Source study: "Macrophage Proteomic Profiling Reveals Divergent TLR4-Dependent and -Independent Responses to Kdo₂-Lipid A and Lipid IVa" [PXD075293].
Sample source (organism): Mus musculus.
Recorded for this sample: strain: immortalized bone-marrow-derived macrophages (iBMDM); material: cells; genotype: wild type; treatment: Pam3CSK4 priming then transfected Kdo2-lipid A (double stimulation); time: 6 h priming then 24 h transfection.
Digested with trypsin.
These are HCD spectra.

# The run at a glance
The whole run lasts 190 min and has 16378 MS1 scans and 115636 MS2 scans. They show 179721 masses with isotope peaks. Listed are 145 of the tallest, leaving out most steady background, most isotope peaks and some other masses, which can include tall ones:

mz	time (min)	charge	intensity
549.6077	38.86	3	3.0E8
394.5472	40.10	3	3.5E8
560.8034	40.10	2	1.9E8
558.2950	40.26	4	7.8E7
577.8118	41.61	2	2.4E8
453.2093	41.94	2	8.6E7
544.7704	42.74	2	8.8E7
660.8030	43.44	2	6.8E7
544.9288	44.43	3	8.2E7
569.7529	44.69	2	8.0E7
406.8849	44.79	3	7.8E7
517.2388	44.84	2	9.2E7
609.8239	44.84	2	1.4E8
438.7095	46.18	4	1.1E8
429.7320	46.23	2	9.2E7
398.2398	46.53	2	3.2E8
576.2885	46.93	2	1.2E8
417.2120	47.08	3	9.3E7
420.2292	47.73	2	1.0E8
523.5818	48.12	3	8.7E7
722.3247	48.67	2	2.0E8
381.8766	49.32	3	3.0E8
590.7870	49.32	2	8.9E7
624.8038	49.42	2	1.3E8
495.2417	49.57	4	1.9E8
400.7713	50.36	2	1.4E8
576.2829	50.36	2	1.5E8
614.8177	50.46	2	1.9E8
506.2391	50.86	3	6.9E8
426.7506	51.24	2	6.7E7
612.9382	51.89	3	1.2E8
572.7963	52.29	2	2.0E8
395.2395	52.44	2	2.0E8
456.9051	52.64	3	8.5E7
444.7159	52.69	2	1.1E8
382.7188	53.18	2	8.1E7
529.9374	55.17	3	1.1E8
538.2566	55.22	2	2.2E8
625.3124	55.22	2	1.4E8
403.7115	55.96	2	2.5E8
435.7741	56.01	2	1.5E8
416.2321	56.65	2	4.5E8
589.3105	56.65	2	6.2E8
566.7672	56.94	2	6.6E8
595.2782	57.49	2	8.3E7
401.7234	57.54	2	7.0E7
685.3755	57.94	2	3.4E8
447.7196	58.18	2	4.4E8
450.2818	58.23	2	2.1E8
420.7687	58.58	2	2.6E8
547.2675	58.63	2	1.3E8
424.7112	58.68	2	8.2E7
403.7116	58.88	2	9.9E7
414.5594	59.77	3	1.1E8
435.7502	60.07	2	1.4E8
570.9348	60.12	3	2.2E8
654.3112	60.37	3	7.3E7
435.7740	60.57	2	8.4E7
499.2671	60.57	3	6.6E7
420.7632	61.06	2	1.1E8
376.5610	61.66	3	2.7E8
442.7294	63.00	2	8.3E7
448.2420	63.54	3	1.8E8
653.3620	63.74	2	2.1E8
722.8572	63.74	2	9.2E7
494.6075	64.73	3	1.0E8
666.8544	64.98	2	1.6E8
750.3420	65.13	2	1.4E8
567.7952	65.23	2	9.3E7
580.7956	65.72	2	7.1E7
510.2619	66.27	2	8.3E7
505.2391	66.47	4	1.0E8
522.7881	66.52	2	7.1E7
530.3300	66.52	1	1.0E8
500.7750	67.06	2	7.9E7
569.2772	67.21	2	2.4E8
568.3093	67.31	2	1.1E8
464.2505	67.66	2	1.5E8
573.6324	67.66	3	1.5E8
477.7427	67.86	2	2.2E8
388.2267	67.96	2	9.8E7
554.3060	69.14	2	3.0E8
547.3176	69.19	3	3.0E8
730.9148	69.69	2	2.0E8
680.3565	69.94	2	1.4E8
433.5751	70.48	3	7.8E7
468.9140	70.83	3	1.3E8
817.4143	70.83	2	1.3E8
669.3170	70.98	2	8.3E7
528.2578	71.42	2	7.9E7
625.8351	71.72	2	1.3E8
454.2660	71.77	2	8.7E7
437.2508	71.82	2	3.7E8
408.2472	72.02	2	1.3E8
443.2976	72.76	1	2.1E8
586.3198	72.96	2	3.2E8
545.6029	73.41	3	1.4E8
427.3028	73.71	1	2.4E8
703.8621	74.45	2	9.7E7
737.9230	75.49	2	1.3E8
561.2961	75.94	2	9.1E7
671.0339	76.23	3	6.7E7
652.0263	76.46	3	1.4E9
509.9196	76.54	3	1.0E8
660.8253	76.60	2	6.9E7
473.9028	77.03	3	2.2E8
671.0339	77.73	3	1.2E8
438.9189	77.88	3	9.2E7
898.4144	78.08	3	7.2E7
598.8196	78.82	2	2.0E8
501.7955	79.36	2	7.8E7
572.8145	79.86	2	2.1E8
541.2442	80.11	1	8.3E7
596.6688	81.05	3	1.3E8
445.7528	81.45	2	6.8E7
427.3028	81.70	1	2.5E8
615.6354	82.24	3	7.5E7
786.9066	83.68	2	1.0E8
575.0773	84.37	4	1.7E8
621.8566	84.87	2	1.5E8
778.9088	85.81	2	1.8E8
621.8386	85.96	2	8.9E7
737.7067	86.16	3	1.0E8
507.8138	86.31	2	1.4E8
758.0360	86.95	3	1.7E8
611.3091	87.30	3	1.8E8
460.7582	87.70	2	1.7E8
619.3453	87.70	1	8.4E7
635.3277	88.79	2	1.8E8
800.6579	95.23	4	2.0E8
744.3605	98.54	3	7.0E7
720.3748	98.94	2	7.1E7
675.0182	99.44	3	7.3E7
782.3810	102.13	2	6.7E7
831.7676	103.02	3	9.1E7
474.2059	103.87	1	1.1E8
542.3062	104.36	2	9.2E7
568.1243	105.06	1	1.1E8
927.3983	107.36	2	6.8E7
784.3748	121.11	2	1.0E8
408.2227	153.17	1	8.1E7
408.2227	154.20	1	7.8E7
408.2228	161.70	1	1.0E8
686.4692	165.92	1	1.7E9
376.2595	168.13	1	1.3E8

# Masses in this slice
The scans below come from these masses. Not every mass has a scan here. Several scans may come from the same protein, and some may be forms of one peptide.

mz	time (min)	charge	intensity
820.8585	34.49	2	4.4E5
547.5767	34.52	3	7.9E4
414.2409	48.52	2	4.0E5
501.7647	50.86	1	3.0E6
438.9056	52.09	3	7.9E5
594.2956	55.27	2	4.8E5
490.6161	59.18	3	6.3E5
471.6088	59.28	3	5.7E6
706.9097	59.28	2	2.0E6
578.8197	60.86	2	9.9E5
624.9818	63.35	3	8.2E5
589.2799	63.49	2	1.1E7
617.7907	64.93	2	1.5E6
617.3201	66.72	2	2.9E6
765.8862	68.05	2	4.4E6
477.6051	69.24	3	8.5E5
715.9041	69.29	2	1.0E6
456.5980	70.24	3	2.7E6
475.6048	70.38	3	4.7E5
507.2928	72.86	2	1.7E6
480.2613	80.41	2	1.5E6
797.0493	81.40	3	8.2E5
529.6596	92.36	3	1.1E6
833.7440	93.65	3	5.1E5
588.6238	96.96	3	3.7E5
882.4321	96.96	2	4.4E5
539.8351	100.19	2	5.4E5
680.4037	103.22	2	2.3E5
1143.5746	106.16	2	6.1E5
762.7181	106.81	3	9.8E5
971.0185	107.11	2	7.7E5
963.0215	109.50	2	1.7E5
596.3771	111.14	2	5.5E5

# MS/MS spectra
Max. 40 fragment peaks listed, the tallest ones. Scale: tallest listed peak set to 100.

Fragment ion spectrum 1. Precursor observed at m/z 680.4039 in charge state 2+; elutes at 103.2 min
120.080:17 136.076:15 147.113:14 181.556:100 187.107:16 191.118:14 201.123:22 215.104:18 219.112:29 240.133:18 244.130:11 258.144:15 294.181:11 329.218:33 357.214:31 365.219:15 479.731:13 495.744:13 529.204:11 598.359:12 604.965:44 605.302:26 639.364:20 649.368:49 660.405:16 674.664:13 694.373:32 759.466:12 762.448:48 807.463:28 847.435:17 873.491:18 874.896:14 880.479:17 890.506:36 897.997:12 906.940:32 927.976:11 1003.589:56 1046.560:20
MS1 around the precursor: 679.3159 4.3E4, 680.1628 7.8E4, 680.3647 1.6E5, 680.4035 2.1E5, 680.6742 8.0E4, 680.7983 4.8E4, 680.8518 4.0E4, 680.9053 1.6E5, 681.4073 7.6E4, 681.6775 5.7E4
Possible peptides:
1. ISGVLQLGNIAFK, probability 0.99
Protein: Myosin-9 (Myh9, Q8VDD5)
What each peak is: [(1003.589, "y9"), (649.368, "y6"), (762.448, "y7"), (890.506, "y8"), (329.218, "a4"), (357.214, "b4"), (201.123, "b2"), (240.133, "b3-H2O"), (873.491, "y8-NH3"), (120.080, "imm(F)"), (258.144, "b3"), (365.219, "y3"), (147.113, "y1"), (598.359, "b6"), (294.181, "y2"), (244.130, "internal SGV")]

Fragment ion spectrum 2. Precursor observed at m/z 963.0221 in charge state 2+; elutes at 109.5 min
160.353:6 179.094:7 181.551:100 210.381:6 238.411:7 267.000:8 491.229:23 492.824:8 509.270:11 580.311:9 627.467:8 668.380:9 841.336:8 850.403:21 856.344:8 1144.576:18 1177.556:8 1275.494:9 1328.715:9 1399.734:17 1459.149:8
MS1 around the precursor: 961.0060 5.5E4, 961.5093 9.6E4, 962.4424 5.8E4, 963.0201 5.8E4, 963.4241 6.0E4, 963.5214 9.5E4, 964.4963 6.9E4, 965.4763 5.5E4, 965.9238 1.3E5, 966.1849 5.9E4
Possible peptides:
1. LGNAGIAALC[Carbamidomethyl]PGLLLPSC[Carbamidomethyl]K, probability 0.90
Protein: Ribonuclease inhibitor (Rnh1, Q91VI7)
What each peak is: [(491.229, "y4"), (1144.576, "y10"), (1399.734, "y13"), (509.270, "b6-NH3"), (580.311, "b7-NH3"), (668.380, "b8"), (1328.715, "y12")]

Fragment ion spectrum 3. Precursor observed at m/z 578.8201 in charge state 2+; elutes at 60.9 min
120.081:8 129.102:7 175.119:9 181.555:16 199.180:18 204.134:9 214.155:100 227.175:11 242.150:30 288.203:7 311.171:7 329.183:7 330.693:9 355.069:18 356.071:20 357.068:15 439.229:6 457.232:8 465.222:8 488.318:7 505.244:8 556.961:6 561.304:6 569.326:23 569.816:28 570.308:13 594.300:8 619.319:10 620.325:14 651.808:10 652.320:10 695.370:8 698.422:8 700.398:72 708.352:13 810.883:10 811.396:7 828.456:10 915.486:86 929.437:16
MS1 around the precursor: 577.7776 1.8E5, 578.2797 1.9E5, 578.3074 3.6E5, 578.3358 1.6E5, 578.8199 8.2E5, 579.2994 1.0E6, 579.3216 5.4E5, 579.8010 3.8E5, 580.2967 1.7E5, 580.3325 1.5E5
Possible peptides:
1. [Carbamidomethyl]-ALSQPDTVLR, probability 0.65
Protein: Ribonuclease inhibitor (Rnh1, Q91VI7), if the peptide is right
What each peak is: [(214.155, "a2"), (915.486, "y8"), (700.398, "y6"), (242.150, "b2"), (569.816, "prec-H2O^2"), (570.308, "prec-NH3^2"), (828.456, "y7"), (175.119, "y1"), (329.183, "b3"), (488.318, "y4"), (311.171, "b3-H2O"), (288.203, "y2"), (439.229, "b4-H2O")]

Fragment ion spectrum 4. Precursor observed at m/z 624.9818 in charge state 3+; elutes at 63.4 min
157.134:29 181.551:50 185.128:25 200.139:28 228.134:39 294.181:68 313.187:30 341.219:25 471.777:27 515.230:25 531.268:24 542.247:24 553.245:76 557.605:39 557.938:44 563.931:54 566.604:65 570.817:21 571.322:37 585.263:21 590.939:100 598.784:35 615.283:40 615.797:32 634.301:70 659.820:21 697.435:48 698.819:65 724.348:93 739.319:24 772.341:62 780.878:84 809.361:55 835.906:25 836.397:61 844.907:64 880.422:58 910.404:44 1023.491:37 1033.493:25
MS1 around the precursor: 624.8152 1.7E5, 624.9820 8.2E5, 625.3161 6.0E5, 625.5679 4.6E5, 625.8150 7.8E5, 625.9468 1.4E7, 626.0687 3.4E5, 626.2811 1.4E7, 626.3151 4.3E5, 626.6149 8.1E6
Possible peptides:
1. IAQLEEQLDNETK[Carbamidomethyl]ER, probability 0.15
2. IAQLEEQLDNE[Carbamidomethyl]TKER, probability 0.05
3. IAQLEEQLDNETKE[Carbamidomethyl]R, probability 0.05
4. IAQLEEQLD[Carbamidomethyl]NETKER, probability 0.05
The peaks do not settle the modification site.
Protein: Myosin-9 (Myh9, Q8VDD5), if the peptide is right
What each peak is, assuming the first: [(724.348, "y11^2"), (780.878, "y12^2"), (844.907, "y13^2"), (836.397, "y13-NH3^2"), (880.422, "y14^2"), (1023.491, "b9-NH3"), (313.187, "b3"), (157.134, "a2"), (835.906, "y13-H2O^2"), (185.128, "b2"), (531.268, "y8^2"), (659.820, "y10^2")]

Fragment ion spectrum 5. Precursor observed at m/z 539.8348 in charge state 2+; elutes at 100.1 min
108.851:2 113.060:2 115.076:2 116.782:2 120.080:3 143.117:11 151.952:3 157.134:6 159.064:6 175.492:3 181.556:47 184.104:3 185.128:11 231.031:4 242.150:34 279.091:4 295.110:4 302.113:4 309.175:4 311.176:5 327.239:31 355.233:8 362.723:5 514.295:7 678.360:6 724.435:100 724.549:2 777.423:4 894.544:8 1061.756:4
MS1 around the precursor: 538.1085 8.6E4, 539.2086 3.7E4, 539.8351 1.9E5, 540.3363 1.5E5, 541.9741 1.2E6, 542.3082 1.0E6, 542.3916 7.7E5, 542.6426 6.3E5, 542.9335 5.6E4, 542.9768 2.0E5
Possible peptides:
1. ALGIPLPELR, probability 0.55
2. ALGLPIPEIR, probability 0.10
Mass alone cannot separate the I and L versions.
Protein: Multifunctional protein CAD (Cad, B2RQC6) (or a close relative), if the peptide is right
What each peak is, assuming the first: [(724.435, "y6"), (242.150, "b3"), (327.239, "a4"), (185.128, "b2"), (355.233, "b4"), (894.544, "y8"), (514.295, "y4"), (157.134, "a2"), (362.723, "y6^2")]

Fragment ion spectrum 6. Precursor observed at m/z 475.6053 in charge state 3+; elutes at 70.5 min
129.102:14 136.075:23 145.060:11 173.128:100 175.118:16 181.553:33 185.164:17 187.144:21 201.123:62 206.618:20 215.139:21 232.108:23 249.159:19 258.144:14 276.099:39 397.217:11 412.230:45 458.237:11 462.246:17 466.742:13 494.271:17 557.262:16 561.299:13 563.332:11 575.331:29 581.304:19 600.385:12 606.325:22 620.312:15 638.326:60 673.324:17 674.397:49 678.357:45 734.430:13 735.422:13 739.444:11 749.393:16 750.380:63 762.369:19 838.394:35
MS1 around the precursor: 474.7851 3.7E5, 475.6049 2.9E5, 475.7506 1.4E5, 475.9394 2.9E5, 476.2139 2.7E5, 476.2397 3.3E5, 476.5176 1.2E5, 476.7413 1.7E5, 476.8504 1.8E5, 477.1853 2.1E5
Possible peptides:
1. APH[Carbamidomethyl]VLVLGSGVYR, probability 0.35
2. [Carbamidomethyl]-APHVLVLGSGVYR, probability 0.30
The peaks do not settle the modification site.
Protein: Multifunctional protein CAD (Cad, B2RQC6), if the peptide is right
What each peak is, assuming the first: [(638.326, "y6"), (674.397, "b6"), (575.331, "b5"), (136.075, "imm(Y)"), (581.304, "y5"), (494.271, "y4"), (462.246, "b4"), (175.118, "y1"), (620.312, "y6-H2O"), (258.144, "internal LGS")]

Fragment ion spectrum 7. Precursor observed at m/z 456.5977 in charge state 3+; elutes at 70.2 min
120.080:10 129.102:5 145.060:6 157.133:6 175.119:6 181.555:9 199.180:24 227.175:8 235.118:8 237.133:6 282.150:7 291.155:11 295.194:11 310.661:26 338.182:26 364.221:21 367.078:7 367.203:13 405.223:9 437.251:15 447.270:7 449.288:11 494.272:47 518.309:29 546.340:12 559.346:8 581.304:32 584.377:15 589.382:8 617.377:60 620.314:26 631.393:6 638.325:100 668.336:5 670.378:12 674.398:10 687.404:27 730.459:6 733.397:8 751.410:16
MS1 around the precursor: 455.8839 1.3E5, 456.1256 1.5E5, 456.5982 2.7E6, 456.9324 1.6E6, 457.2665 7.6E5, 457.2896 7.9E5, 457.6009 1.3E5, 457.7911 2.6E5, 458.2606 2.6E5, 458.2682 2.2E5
Possible peptides:
1. APHVLVLGSGVYR, probability 0.99
Protein: Multifunctional protein CAD (Cad, B2RQC6)
What each peak is: [(638.325, "y6"), (617.377, "b6"), (494.272, "y4"), (581.304, "y5"), (518.309, "b5"), (620.314, "y6-H2O"), (310.661, "y6-H2O^2"), (338.182, "y2"), (751.410, "y7"), (437.251, "y3"), (367.203, "y7-H2O^2"), (546.340, "internal PHVLV"), (449.288, "internal HVLV"), (291.155, "y5^2"), (405.223, "b4"), (235.118, "internal PH"), (589.382, "a6"), (733.397, "y7-H2O"), (282.150, "y5-H2O^2"), (447.270, "internal PHVL"), (730.459, "b7"), (175.119, "y1"), (237.133, "internal HV"), (145.060, "internal GS")]

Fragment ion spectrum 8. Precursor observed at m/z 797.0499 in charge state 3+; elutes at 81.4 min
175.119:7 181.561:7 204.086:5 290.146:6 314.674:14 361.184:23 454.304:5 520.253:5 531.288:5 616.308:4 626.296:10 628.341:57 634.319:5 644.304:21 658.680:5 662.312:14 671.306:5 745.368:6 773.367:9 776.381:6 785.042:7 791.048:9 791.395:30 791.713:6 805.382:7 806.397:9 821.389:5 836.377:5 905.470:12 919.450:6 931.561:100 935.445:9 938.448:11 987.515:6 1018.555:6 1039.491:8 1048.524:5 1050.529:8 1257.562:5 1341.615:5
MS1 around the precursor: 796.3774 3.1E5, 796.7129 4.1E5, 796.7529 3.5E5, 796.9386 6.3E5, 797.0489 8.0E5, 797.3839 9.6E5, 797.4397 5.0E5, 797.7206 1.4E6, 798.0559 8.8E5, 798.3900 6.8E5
Possible peptides:
1. KDLYANTELSGGTTM[Oxidation]YPGIADR, probability 0.75
What each peak is: [(628.341, "y6"), (791.395, "y7"), (361.184, "y3"), (314.674, "y6^2"), (662.312, "y13-H2O^2"), (938.448, "y8"), (806.397, "b7"), (935.445, "b8"), (791.048, "prec-H2O^3"), (1039.491, "y9"), (175.119, "y1"), (290.146, "y2"), (1048.524, "b9"), (531.288, "y5"), (671.306, "y13^2"), (1341.615, "y13"), (520.253, "y9^2"), (616.308, "b12-H2O^2")]

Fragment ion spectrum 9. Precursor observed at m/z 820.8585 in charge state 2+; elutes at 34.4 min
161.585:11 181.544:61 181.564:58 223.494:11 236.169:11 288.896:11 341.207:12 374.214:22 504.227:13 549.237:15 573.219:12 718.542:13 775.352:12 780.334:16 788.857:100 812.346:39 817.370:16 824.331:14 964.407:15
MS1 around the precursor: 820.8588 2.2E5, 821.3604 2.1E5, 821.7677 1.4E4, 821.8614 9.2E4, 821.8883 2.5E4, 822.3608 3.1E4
Possible peptides:
1. [Gln->pyro-Glu]-QSVNHQM[Oxidation]AQEDAQR, probability 0.90
Protein: Annexin A7 (Anxa7, Q07076)
What each peak is: [(788.857, "prec-CH4SO^2"), (812.346, "prec-NH3^2"), (374.214, "y3"), (817.370, "y7"), (549.237, "b5"), (964.407, "y8"), (824.331, "b7")]

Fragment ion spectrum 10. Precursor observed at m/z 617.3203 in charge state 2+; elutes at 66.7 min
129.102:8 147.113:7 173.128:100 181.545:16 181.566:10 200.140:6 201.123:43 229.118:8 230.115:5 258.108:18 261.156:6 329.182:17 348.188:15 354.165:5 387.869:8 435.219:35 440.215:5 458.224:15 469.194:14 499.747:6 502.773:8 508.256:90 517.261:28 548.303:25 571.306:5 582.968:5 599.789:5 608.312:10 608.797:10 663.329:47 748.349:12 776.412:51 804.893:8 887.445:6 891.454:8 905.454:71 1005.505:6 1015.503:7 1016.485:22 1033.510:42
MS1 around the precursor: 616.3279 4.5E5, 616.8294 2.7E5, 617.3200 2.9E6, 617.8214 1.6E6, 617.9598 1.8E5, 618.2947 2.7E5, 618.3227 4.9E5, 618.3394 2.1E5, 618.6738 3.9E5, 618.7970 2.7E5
Possible peptides:
1. SLQELDLSSNK, probability 0.99
Protein: Ribonuclease inhibitor (Rnh1, Q91VI7)
What each peak is: [(173.128, "a2"), (508.256, "y9-H2O^2"), (905.454, "y8"), (776.412, "y7"), (663.329, "y6"), (201.123, "b2"), (1033.510, "y9"), (435.219, "y4"), (517.261, "y9^2"), (548.303, "y5"), (1016.485, "y9-NH3"), (258.108, "internal QE"), (329.182, "b3"), (458.224, "b4"), (348.188, "y3"), (608.312, "prec-H2O^2"), (229.118, "internal LD"), (129.102, "y1-H2O"), (1015.503, "y9-H2O"), (147.113, "y1"), (887.445, "y8-H2O"), (261.156, "y2"), (440.215, "b4-H2O"), (230.115, "internal QE-CO"), (571.306, "b5")]

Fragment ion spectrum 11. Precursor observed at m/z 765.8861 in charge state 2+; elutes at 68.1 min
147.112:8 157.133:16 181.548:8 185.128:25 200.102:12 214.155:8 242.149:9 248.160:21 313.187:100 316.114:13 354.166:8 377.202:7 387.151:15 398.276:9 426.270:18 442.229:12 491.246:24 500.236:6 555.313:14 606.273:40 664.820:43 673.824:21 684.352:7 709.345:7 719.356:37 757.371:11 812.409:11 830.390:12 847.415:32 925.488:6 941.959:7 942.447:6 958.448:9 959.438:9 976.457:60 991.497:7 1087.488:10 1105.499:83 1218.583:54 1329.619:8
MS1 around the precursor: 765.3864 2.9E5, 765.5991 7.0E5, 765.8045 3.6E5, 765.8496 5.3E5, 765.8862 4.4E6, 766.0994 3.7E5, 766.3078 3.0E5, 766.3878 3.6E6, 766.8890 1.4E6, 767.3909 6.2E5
Possible peptides:
1. IAQLEEQLDNETK, probability 0.99
Protein: Myosin-9 (Myh9, Q8VDD5)
What each peak is: [(313.187, "b3"), (1105.499, "y9"), (976.457, "y8"), (1218.583, "y10"), (664.820, "y11-H2O^2"), (606.273, "y5"), (719.356, "y6"), (847.415, "y7"), (185.128, "b2"), (491.246, "y4"), (673.824, "y11^2"), (248.160, "y2"), (426.270, "b4"), (157.133, "a2"), (387.151, "internal EEQ"), (555.313, "b5"), (200.102, "internal AQ"), (830.390, "y7-NH3"), (442.229, "internal AQLE"), (812.409, "b7"), (757.371, "prec-NH3^2"), (1087.488, "y9-H2O"), (398.276, "a4"), (242.149, "internal QL"), (958.448, "y8-H2O"), (959.438, "y8-NH3"), (214.155, "internal QL-CO"), (1329.619, "y11-NH3"), (147.112, "y1"), (684.352, "b6"), (709.345, "y12^2"), (377.202, "y3"), (500.236, "internal QLEE")]

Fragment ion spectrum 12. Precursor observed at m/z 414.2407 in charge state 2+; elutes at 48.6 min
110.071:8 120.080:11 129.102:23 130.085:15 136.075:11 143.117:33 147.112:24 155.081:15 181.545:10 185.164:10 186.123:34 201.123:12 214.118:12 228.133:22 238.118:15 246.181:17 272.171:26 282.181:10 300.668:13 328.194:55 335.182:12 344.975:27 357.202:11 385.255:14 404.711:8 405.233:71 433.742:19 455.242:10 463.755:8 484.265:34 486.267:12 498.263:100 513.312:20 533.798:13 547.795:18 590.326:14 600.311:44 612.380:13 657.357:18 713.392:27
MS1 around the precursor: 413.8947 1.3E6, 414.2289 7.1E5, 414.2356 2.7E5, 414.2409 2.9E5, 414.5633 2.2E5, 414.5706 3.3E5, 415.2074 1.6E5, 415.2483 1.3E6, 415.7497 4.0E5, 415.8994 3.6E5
Possible peptides:
1. QSVQLPR, probability 0.75
Protein: Polypyrimidine tract-binding protein 1 (Ptbp1, P17225), if the peptide is right
What each peak is: [(405.233, "prec-H2O^2"), (272.171, "y2"), (513.312, "y4"), (385.255, "y3"), (612.380, "y5")]

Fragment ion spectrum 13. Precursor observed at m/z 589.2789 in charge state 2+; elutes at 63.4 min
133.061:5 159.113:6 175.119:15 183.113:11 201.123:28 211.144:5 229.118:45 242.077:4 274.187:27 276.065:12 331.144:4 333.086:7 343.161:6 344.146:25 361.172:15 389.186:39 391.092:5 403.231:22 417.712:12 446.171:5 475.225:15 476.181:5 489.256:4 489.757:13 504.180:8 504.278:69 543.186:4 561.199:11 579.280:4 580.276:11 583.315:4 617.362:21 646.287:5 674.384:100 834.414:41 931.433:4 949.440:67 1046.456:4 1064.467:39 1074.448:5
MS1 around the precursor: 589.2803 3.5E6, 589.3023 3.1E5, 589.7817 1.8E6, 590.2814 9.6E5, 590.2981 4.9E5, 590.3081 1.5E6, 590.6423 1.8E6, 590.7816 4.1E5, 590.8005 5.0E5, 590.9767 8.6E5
Possible peptides:
1. LDDC[Carbamidomethyl]GLTEVR, probability 0.99
Protein: Ribonuclease inhibitor (Rnh1, Q91VI7)
What each peak is: [(674.384, "y6"), (504.278, "y4"), (949.440, "y8"), (229.118, "b2"), (834.414, "y7"), (1064.467, "y9"), (201.123, "a2"), (274.187, "y2"), (344.146, "b3"), (403.231, "y3"), (617.362, "y5"), (175.119, "y1"), (475.225, "y8^2"), (417.712, "y7^2"), (276.065, "internal DC[Carbamidomethyl]"), (561.199, "b5"), (580.276, "prec-H2O^2"), (504.180, "b4"), (333.086, "internal DC[Carbamidomethyl]G"), (391.092, "internal DDC[Carbamidomethyl]"), (476.181, "a4"), (446.171, "internal DC[Carbamidomethyl]GL"), (931.433, "y8-H2O"), (1046.456, "y9-H2O"), (543.186, "b5-H2O"), (331.144, "internal C[Carbamidomethyl]GL")]

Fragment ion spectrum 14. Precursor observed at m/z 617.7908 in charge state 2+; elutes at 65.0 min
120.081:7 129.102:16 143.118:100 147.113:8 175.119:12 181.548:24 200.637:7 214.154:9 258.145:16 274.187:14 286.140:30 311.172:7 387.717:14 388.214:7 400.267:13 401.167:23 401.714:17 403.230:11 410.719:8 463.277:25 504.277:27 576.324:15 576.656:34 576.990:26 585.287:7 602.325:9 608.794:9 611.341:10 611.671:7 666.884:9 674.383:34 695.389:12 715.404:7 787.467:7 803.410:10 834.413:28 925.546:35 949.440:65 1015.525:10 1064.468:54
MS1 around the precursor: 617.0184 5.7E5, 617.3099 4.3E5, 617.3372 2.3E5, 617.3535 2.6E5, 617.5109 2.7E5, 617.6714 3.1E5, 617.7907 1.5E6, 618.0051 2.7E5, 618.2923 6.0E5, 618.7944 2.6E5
Against scan 13, this peptide measures about 57.02 Da heavier. Recurring here: scan 13's y1, y2, y3, y4, y6, y7, y8 and y9. Moved by the same mass: scan 13's b2 to 286.140, b3 to 401.167.
Possible peptides:
1. [Carbamidomethyl]-LDDC[Carbamidomethyl]GLTEVR, probability 0.85
Protein: Ribonuclease inhibitor (Rnh1, Q91VI7)
What each peak is: [(143.118, "a1"), (949.440, "y8"), (1064.468, "y9"), (674.383, "y6"), (286.140, "b2"), (834.413, "y7"), (504.277, "y4"), (401.167, "b3"), (258.145, "a2"), (274.187, "y2"), (175.119, "y1"), (403.230, "y3")]

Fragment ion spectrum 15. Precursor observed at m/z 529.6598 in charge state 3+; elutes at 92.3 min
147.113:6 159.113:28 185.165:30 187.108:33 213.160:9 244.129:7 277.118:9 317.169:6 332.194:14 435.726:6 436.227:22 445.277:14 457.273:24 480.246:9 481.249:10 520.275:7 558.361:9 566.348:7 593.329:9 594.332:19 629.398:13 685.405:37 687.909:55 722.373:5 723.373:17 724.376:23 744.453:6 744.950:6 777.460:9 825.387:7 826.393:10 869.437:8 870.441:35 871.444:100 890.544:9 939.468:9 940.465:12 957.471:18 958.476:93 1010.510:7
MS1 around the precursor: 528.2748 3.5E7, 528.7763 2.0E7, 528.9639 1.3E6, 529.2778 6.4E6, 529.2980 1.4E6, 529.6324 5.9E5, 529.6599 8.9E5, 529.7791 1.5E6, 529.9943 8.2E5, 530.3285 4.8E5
Possible peptides:
1. VISGVLQLGNIAFKK, probability 0.90
Protein: Myosin-9 (Myh9, Q8VDD5)
What each peak is: [(687.909, "y13^2"), (185.165, "a2"), (213.160, "b2"), (777.460, "y7"), (890.544, "y8"), (566.348, "y10^2"), (744.950, "y14^2 13C"), (744.453, "y14^2"), (147.113, "y1")]
Probable co-eluting peptide: VSFELFADK (2+, m/z 528.27): b2 187.108, y4 480.246, y5 593.329, y6 722.373, b6 723.373, y7 869.437

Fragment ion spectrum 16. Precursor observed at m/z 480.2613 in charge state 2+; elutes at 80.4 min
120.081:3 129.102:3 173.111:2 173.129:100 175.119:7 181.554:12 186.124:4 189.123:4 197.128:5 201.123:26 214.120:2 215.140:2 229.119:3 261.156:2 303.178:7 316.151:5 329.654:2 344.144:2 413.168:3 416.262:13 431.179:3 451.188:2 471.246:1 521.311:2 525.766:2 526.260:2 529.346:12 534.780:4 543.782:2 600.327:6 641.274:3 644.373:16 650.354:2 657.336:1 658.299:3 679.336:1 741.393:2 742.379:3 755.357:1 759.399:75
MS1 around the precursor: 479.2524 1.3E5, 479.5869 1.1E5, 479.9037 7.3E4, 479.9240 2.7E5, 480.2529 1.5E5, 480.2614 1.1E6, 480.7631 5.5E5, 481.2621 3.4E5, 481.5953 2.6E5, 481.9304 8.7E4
Possible peptides:
1. SLDDLLQR, probability 0.99
Protein: Multifunctional protein CAD (Cad, B2RQC6)
What each peak is: [(173.129, "a2"), (759.399, "y6"), (201.123, "b2"), (644.373, "y5"), (416.262, "y3"), (529.346, "y4"), (175.119, "y1"), (303.178, "y2"), (316.151, "b3"), (742.379, "y6-NH3"), (431.179, "b4"), (413.168, "b4-H2O"), (229.119, "internal LD"), (741.393, "y6-H2O"), (344.144, "internal LDD")]

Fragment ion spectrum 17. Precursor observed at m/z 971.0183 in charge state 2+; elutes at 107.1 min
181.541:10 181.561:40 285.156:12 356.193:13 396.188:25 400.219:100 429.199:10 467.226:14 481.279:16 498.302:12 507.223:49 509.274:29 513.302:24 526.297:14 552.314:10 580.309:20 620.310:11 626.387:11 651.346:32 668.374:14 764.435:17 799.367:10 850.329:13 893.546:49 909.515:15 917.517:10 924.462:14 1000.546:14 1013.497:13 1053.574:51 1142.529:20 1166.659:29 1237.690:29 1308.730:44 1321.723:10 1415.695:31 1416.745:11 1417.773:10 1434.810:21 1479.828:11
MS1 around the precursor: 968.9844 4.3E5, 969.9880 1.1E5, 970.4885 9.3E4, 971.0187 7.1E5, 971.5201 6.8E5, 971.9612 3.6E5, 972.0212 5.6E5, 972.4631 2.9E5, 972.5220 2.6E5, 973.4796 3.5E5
Possible peptides: no reliable match

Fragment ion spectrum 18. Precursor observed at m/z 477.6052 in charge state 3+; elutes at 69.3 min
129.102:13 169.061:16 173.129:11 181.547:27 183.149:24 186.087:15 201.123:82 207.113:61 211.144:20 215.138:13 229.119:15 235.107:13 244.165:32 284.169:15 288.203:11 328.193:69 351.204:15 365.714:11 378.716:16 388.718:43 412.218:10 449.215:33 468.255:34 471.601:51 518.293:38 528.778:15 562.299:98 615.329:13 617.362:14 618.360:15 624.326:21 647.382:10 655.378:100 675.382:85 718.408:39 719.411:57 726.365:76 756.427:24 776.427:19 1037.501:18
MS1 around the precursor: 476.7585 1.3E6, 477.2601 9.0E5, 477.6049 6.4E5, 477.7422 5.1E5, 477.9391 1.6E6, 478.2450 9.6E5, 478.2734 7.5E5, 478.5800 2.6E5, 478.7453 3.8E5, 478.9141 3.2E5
Possible peptides:
1. RYEILTPNSIPK, probability 0.85
Protein: Myosin-9 (Myh9, Q8VDD5)
What each peak is: [(655.378, "y6"), (562.299, "b4"), (675.382, "b5"), (201.123, "internal SI"), (328.193, "y6^2"), (471.601, "prec-H2O^3"), (388.718, "b6^2"), (449.215, "b3"), (244.165, "y2"), (756.427, "y7"), (183.149, "internal IP-CO"), (211.144, "internal IP"), (776.427, "b6"), (378.716, "y7^2"), (528.778, "b9-H2O^2"), (215.138, "internal LT"), (129.102, "y1-H2O"), (173.129, "internal SI-CO"), (412.218, "internal PNSI")]

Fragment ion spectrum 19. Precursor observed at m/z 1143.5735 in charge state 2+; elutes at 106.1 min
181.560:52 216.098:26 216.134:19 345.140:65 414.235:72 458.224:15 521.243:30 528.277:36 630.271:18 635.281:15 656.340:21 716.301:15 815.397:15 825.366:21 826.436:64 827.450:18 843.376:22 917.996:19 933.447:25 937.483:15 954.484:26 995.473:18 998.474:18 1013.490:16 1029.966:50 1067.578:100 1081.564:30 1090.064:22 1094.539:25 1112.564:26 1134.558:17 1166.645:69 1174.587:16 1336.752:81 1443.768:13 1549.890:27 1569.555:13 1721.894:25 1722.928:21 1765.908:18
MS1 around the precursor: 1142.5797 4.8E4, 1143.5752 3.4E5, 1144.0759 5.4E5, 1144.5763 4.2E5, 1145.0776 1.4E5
Possible peptides:
1. TNELGDGGVGLVLQGLQNP[Oxidation]TC[Carbamidomethyl]K, probability 0.30
Protein: Ribonuclease inhibitor (Rnh1, Q91VI7), if the peptide is right
What each peak is: [(345.140, "b3"), (521.243, "y4"), (1112.564, "b12"), (216.098, "b2"), (933.447, "y8"), (1094.539, "b12-H2O"), (843.376, "b9"), (825.366, "b9-H2O"), (995.473, "b11-H2O"), (630.271, "b6"), (1765.908, "b18"), (1134.558, "prec-H2O^2"), (1174.587, "y10"), (1013.490, "b11"), (458.224, "b4"), (635.281, "y5"), (1443.768, "y13")]

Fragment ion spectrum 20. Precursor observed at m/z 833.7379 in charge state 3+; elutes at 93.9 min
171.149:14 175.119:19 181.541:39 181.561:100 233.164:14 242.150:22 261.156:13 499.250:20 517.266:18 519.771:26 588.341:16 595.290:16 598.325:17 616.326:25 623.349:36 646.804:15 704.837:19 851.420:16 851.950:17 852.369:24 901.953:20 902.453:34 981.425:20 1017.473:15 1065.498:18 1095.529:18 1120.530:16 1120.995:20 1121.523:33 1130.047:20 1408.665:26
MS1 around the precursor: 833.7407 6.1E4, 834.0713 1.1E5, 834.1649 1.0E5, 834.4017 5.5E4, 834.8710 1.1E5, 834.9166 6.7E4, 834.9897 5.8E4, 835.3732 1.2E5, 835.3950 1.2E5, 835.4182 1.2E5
Possible peptides:
1. LQQLFNH[Oxidation]TM[Oxidation]FILEQEEYQR, probability 0.35
Protein: Myosin-9 (Myh9, Q8VDD5) (or a close relative), if the peptide is right
What each peak is: [(852.369, "y6"), (242.150, "b2"), (981.425, "y7"), (175.119, "y1"), (1065.498, "y16^2"), (1120.530, "y17-H2O^2"), (595.290, "y4"), (1017.473, "b16^2"), (646.804, "b10^2")]

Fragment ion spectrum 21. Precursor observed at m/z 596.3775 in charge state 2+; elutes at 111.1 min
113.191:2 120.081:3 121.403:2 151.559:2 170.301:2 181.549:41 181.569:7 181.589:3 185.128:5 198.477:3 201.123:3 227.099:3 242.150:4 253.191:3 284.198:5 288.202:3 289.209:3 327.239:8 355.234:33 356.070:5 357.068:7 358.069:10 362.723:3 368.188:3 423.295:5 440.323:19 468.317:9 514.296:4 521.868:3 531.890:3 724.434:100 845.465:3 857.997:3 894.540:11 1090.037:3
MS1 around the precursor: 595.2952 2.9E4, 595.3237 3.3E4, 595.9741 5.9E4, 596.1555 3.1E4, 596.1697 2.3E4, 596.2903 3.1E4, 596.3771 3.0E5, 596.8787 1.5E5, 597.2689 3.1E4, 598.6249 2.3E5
Possible peptides:
1. LALGIPLPELR, probability 0.65
2. IALGLPIPEIR, probability 0.30
Mass alone cannot separate the I and L versions.
Protein: Multifunctional protein CAD (Cad, B2RQC6) (or a close relative)
What each peak is, assuming the first: [(724.434, "y6"), (355.234, "b4"), (440.323, "a5"), (894.540, "y8"), (468.317, "b5"), (327.239, "a4"), (284.198, "internal LGI"), (185.128, "b2"), (242.150, "internal ALG"), (514.296, "y4"), (362.723, "y6^2"), (288.202, "y2")]

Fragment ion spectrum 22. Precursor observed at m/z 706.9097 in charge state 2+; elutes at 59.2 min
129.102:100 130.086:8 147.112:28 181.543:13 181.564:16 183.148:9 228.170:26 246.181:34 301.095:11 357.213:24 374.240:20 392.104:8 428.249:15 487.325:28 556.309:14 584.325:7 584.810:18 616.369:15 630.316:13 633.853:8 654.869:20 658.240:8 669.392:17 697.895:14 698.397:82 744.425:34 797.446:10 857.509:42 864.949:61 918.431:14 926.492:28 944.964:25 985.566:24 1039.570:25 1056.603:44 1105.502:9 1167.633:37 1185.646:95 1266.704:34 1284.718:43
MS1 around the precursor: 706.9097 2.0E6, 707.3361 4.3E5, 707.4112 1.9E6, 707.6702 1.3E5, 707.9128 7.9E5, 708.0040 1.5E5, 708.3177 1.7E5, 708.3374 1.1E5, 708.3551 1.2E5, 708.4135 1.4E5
Possible peptides:
1. KVEAQLQELQVK, probability 0.99
Protein: Myosin-9 (Myh9, Q8VDD5)
What each peak is: [(129.102, "y1-H2O"), (1185.646, "y10"), (698.397, "prec-NH3^2"), (1056.603, "y9"), (1284.718, "y11"), (857.509, "y7"), (1167.633, "b10"), (246.181, "y2"), (744.425, "y6"), (1266.704, "b11"), (487.325, "y4"), (926.492, "b8"), (147.112, "y1"), (228.170, "b2"), (1039.570, "b9"), (357.213, "b3"), (985.566, "y8"), (374.240, "y3"), (584.810, "y10-NH3^2"), (669.392, "b6"), (428.249, "b4"), (616.369, "y5"), (556.309, "b5"), (697.895, "prec-H2O^2"), (797.446, "b7"), (130.086, "y1-NH3"), (633.853, "b11^2"), (584.325, "b10^2")]

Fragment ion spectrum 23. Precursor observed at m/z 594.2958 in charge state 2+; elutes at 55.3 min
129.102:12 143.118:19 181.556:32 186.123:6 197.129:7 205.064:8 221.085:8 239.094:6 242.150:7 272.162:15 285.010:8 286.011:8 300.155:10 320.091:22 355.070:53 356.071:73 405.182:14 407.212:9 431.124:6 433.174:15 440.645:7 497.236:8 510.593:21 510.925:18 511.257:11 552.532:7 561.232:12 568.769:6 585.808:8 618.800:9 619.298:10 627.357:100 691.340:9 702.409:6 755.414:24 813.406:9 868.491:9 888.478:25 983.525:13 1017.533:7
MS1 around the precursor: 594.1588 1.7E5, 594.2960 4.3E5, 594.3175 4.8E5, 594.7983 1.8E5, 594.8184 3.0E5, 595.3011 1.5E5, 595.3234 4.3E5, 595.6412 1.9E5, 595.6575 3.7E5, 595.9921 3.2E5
Possible peptides:
1. GM[Oxidation]DLQPGNALR, probability 0.90
Protein: Leucine-rich repeat-containing protein 47 (Lrrc47, Q505F5)
What each peak is: [(627.357, "y6"), (755.414, "y7"), (320.091, "b3"), (433.174, "b4"), (405.182, "a4"), (983.525, "y9"), (561.232, "b5"), (868.491, "y8"), (205.064, "b2"), (497.236, "b5-CH4SO")]

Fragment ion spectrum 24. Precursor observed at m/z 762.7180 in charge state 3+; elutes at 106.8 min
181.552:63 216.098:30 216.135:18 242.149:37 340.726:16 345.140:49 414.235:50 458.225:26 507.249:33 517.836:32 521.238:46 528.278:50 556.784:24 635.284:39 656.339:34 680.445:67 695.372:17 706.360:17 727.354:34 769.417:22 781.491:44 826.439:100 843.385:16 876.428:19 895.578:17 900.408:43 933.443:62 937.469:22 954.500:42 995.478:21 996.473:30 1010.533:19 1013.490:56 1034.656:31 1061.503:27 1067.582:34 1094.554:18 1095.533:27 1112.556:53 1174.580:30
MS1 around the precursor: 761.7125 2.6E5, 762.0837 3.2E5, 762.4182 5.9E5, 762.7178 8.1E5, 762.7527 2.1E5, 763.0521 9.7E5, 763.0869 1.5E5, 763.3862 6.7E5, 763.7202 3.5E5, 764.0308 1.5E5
Possible peptides:
1. TNELGDGGVGLVLQGLQNP[Oxidation]TC[Carbamidomethyl]K, probability 0.70
Protein: Ribonuclease inhibitor (Rnh1, Q91VI7), if the peptide is right
What each peak is: [(933.443, "y8"), (1013.490, "b11"), (1112.556, "b12"), (345.140, "b3"), (521.238, "y4"), (900.408, "b10"), (635.284, "y5"), (242.149, "internal LQ"), (1174.580, "y10"), (996.473, "b11-NH3"), (216.098, "b2"), (1061.503, "y9"), (1095.533, "b12-NH3"), (458.225, "b4"), (995.478, "b11-H2O"), (876.428, "y7"), (1094.554, "b12-H2O"), (843.385, "b9")]

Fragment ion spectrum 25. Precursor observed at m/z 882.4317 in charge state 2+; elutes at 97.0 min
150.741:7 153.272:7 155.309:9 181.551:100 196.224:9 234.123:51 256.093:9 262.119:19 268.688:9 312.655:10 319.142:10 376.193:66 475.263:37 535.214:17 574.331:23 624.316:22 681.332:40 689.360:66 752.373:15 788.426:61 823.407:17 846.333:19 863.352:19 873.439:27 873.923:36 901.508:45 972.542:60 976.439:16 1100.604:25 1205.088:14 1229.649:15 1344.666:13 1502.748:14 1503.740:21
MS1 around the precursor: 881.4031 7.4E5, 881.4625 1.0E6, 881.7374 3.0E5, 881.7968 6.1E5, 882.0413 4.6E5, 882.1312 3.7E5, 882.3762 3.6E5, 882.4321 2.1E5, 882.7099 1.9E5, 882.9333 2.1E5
Possible peptides:
1. [Carbamidomethyl]-GFGTDEQAIVDVVSNR, probability 0.55
Protein: Annexin A7 (Anxa7, Q07076), if the peptide is right
What each peak is: [(376.193, "y3"), (689.360, "y6"), (788.426, "y7"), (972.542, "y9"), (234.123, "a2"), (901.508, "y8"), (475.263, "y4"), (873.923, "prec-NH3^2"), (1100.604, "y10"), (574.331, "y5"), (1503.740, "y14 13C"), (262.119, "b2"), (846.333, "b8-NH3"), (863.352, "b8"), (535.214, "b5"), (976.439, "b9"), (1229.649, "y11"), (1502.748, "y14"), (1344.666, "y12"), (319.142, "b3")]

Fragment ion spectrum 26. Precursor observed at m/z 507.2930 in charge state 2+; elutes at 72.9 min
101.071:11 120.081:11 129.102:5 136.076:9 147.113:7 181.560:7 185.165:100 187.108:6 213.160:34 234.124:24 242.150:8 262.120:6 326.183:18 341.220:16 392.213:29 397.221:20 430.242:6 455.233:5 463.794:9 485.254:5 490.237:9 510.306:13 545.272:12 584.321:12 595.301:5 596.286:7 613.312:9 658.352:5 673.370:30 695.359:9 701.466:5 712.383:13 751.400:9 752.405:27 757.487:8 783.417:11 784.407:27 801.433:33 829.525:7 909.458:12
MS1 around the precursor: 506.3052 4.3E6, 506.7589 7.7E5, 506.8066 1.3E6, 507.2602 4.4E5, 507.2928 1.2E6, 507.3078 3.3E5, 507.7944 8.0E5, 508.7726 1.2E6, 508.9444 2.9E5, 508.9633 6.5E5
Possible peptides:
1. VIQYLAHVA, probability 0.99
Protein: Myosin-9 (Myh9, Q8VDD5) (or a close relative)
What each peak is: [(185.165, "a2"), (213.160, "b2"), (801.433, "y7"), (673.370, "y6"), (784.407, "y7-NH3"), (397.221, "y4"), (326.183, "y3"), (341.220, "b3"), (510.306, "y5"), (101.071, "imm(Q)"), (136.076, "imm(Y)"), (242.150, "internal IQ"), (485.254, "internal YLAH")]

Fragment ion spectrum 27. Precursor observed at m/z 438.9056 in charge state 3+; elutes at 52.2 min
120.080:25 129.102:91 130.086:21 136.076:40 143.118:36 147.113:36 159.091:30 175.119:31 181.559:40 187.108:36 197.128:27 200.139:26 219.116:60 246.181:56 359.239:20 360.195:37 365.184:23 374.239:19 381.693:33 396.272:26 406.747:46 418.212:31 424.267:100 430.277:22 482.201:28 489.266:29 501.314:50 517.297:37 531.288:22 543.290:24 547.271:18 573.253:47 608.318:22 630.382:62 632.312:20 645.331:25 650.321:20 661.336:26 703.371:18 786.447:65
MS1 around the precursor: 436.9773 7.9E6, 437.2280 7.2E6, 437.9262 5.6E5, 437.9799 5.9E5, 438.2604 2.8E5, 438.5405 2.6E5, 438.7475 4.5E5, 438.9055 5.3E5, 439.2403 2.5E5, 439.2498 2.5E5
Possible peptides:
1. KE[Carbamidomethyl]EELQAALAR, probability 0.10
2. KEEE[Carbamidomethyl]LQAALAR, probability 0.10
3. KEE[Carbamidomethyl]ELQAALAR, probability 0.10
The peaks do not settle the modification site.
Protein: Myosin-9 (Myh9, Q8VDD5) (or a close relative), if the peptide is right
What each peak is, assuming the first: [(501.314, "y5"), (573.253, "b4"), (175.119, "y1"), (430.277, "y4"), (359.239, "y3")]

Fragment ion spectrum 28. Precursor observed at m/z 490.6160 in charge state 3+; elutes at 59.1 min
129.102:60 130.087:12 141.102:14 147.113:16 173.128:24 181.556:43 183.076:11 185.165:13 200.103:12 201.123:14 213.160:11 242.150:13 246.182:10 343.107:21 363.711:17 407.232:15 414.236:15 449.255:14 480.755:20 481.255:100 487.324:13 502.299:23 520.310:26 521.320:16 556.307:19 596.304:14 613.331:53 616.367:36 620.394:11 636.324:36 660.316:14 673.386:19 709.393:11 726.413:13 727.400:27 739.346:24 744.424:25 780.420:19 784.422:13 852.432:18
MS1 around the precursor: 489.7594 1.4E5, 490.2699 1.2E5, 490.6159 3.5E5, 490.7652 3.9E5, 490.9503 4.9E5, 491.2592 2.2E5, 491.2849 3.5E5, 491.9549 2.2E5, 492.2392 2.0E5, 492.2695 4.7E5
Possible peptides:
1. KVE[Carbamidomethyl]AQLQELQVK, probability 0.40
2. K[Carbamidomethyl]VEAQLQELQVK, probability 0.15
3. [Carbamidomethyl]-KVEAQLQELQVK, probability 0.15
The peaks do not settle the modification site.
Protein: Myosin-9 (Myh9, Q8VDD5), if the peptide is right
What each peak is, assuming the first: [(129.102, "y1-H2O"), (613.331, "b5"), (616.367, "y5"), (727.400, "y6-NH3"), (744.424, "y6"), (363.711, "b6^2"), (147.113, "y1"), (414.236, "b3"), (596.304, "b5-NH3"), (487.324, "y4"), (726.413, "b6"), (130.087, "y1-NH3"), (709.393, "b6-NH3"), (246.182, "y2")]

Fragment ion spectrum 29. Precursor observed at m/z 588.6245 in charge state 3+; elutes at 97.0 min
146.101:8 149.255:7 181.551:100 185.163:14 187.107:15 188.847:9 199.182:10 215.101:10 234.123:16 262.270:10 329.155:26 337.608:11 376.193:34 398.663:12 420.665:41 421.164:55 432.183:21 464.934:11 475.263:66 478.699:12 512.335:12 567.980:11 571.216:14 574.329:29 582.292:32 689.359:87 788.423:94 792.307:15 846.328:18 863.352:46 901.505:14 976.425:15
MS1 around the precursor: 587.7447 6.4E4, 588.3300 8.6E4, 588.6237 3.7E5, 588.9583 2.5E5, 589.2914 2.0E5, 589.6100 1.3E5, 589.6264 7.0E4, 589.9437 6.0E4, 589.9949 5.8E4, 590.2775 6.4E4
Possible peptides:
1. [Carbamidomethyl]-GFGTDEQAIVDVVSNR, probability 0.15
2. GFGTDE[Carbamidomethyl]QAIVDVVSNR, probability 0.10
3. GFGTD[Carbamidomethyl]EQAIVDVVSNR, probability 0.05
The peaks do not settle the modification site.
Protein: Annexin A7 (Anxa7, Q07076), if the peptide is right
What each peak is, assuming the first: [(788.423, "y7"), (689.359, "y6"), (475.263, "y4"), (863.352, "b8"), (376.193, "y3"), (574.329, "y5"), (846.328, "b8-NH3"), (234.123, "a2"), (187.107, "internal VS"), (792.307, "b7"), (976.425, "b9"), (901.505, "y8"), (215.101, "internal VD")]

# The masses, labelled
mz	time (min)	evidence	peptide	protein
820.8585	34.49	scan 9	[Gln->pyro-Glu]-QSVNHQM[Oxidation]AQEDAQR	Anxa7
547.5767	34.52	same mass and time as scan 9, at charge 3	[Gln->pyro-Glu]-QSVNHQM[Oxidation]AQEDAQR	Anxa7
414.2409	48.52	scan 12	QSVQLPR (uncertain)	Ptbp1, if the peptide is right
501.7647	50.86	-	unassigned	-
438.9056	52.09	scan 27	KE[Carbamidomethyl]EELQAALAR (only a guess)	Myh9 (or a close relative), if the peptide is right
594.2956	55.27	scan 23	GM[Oxidation]DLQPGNALR	Lrrc47
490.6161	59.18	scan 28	KVE[Carbamidomethyl]AQLQELQVK (only a guess)	Myh9, if the peptide is right
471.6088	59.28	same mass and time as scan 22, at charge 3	KVEAQLQELQVK	Myh9
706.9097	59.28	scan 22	KVEAQLQELQVK	Myh9
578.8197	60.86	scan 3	[Carbamidomethyl]-ALSQPDTVLR (uncertain)	Rnh1, if the peptide is right
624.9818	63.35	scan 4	IAQLEEQLDNETK[Carbamidomethyl]ER (only a guess)	Myh9, if the peptide is right
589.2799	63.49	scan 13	LDDC[Carbamidomethyl]GLTEVR	Rnh1
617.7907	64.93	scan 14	[Carbamidomethyl]-LDDC[Carbamidomethyl]GLTEVR	Rnh1
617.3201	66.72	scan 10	SLQELDLSSNK	Rnh1
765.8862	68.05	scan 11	IAQLEEQLDNETK	Myh9
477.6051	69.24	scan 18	RYEILTPNSIPK	Myh9
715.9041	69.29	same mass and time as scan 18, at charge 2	RYEILTPNSIPK	Myh9
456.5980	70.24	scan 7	APHVLVLGSGVYR	Cad
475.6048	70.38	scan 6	APH[Carbamidomethyl]VLVLGSGVYR (only a guess)	Cad, if the peptide is right
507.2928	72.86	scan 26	VIQYLAHVA	Myh9 (or a close relative)
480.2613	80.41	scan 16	SLDDLLQR	Cad
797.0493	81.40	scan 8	KDLYANTELSGGTTM[Oxidation]YPGIADR (uncertain)	-
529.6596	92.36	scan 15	VISGVLQLGNIAFKK	Myh9
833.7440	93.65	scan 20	LQQLFNH[Oxidation]TM[Oxidation]FILEQEEYQR (only a guess)	Myh9 (or a close relative), if the peptide is right
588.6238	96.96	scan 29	[Carbamidomethyl]-GFGTDEQAIVDVVSNR (only a guess)	Anxa7, if the peptide is right
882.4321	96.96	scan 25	[Carbamidomethyl]-GFGTDEQAIVDVVSNR (uncertain)	Anxa7, if the peptide is right
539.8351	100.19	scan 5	ALGIPLPELR (uncertain)	Cad (or a close relative), if the peptide is right
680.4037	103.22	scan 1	ISGVLQLGNIAFK	Myh9
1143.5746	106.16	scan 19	TNELGDGGVGLVLQGLQNP[Oxidation]TC[Carbamidomethyl]K (only a guess)	Rnh1, if the peptide is right
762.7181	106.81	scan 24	TNELGDGGVGLVLQGLQNP[Oxidation]TC[Carbamidomethyl]K (uncertain)	Rnh1, if the peptide is right
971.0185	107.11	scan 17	unassigned	-
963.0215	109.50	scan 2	LGNAGIAALC[Carbamidomethyl]PGLLLPSC[Carbamidomethyl]K	Rnh1
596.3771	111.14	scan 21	LALGIPLPELR (I or L uncertain)	Cad (or a close relative)

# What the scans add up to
- Scans 1, 11, 15, 18, 22 and 26: 6 peptides of Myosin-9 (Myh9, Q8VDD5). These scans cover residues 187-195, 342-356, 720-731, 1249-1260 and 1816-1828 of its 1960 residues. 1 of the peptides could also come from a close relative. Scans 4, 20, 27 and 28 may belong here too.
- Scans 2, 10, 13 and 14: 3 peptides of Ribonuclease inhibitor (Rnh1, Q91VI7). These scans cover residues 30-39 and 223-252 of its 456 residues. Scans 3, 19 and 24 may belong here too.
- Scans 7, 16 and 21: 3 peptides of Multifunctional protein CAD (Cad, B2RQC6). These scans cover residues 709-719, 932-944 and 1724-1731 of its 2225 residues. 1 of the peptides could also come from a close relative. Scans 5 and 6 may belong here too.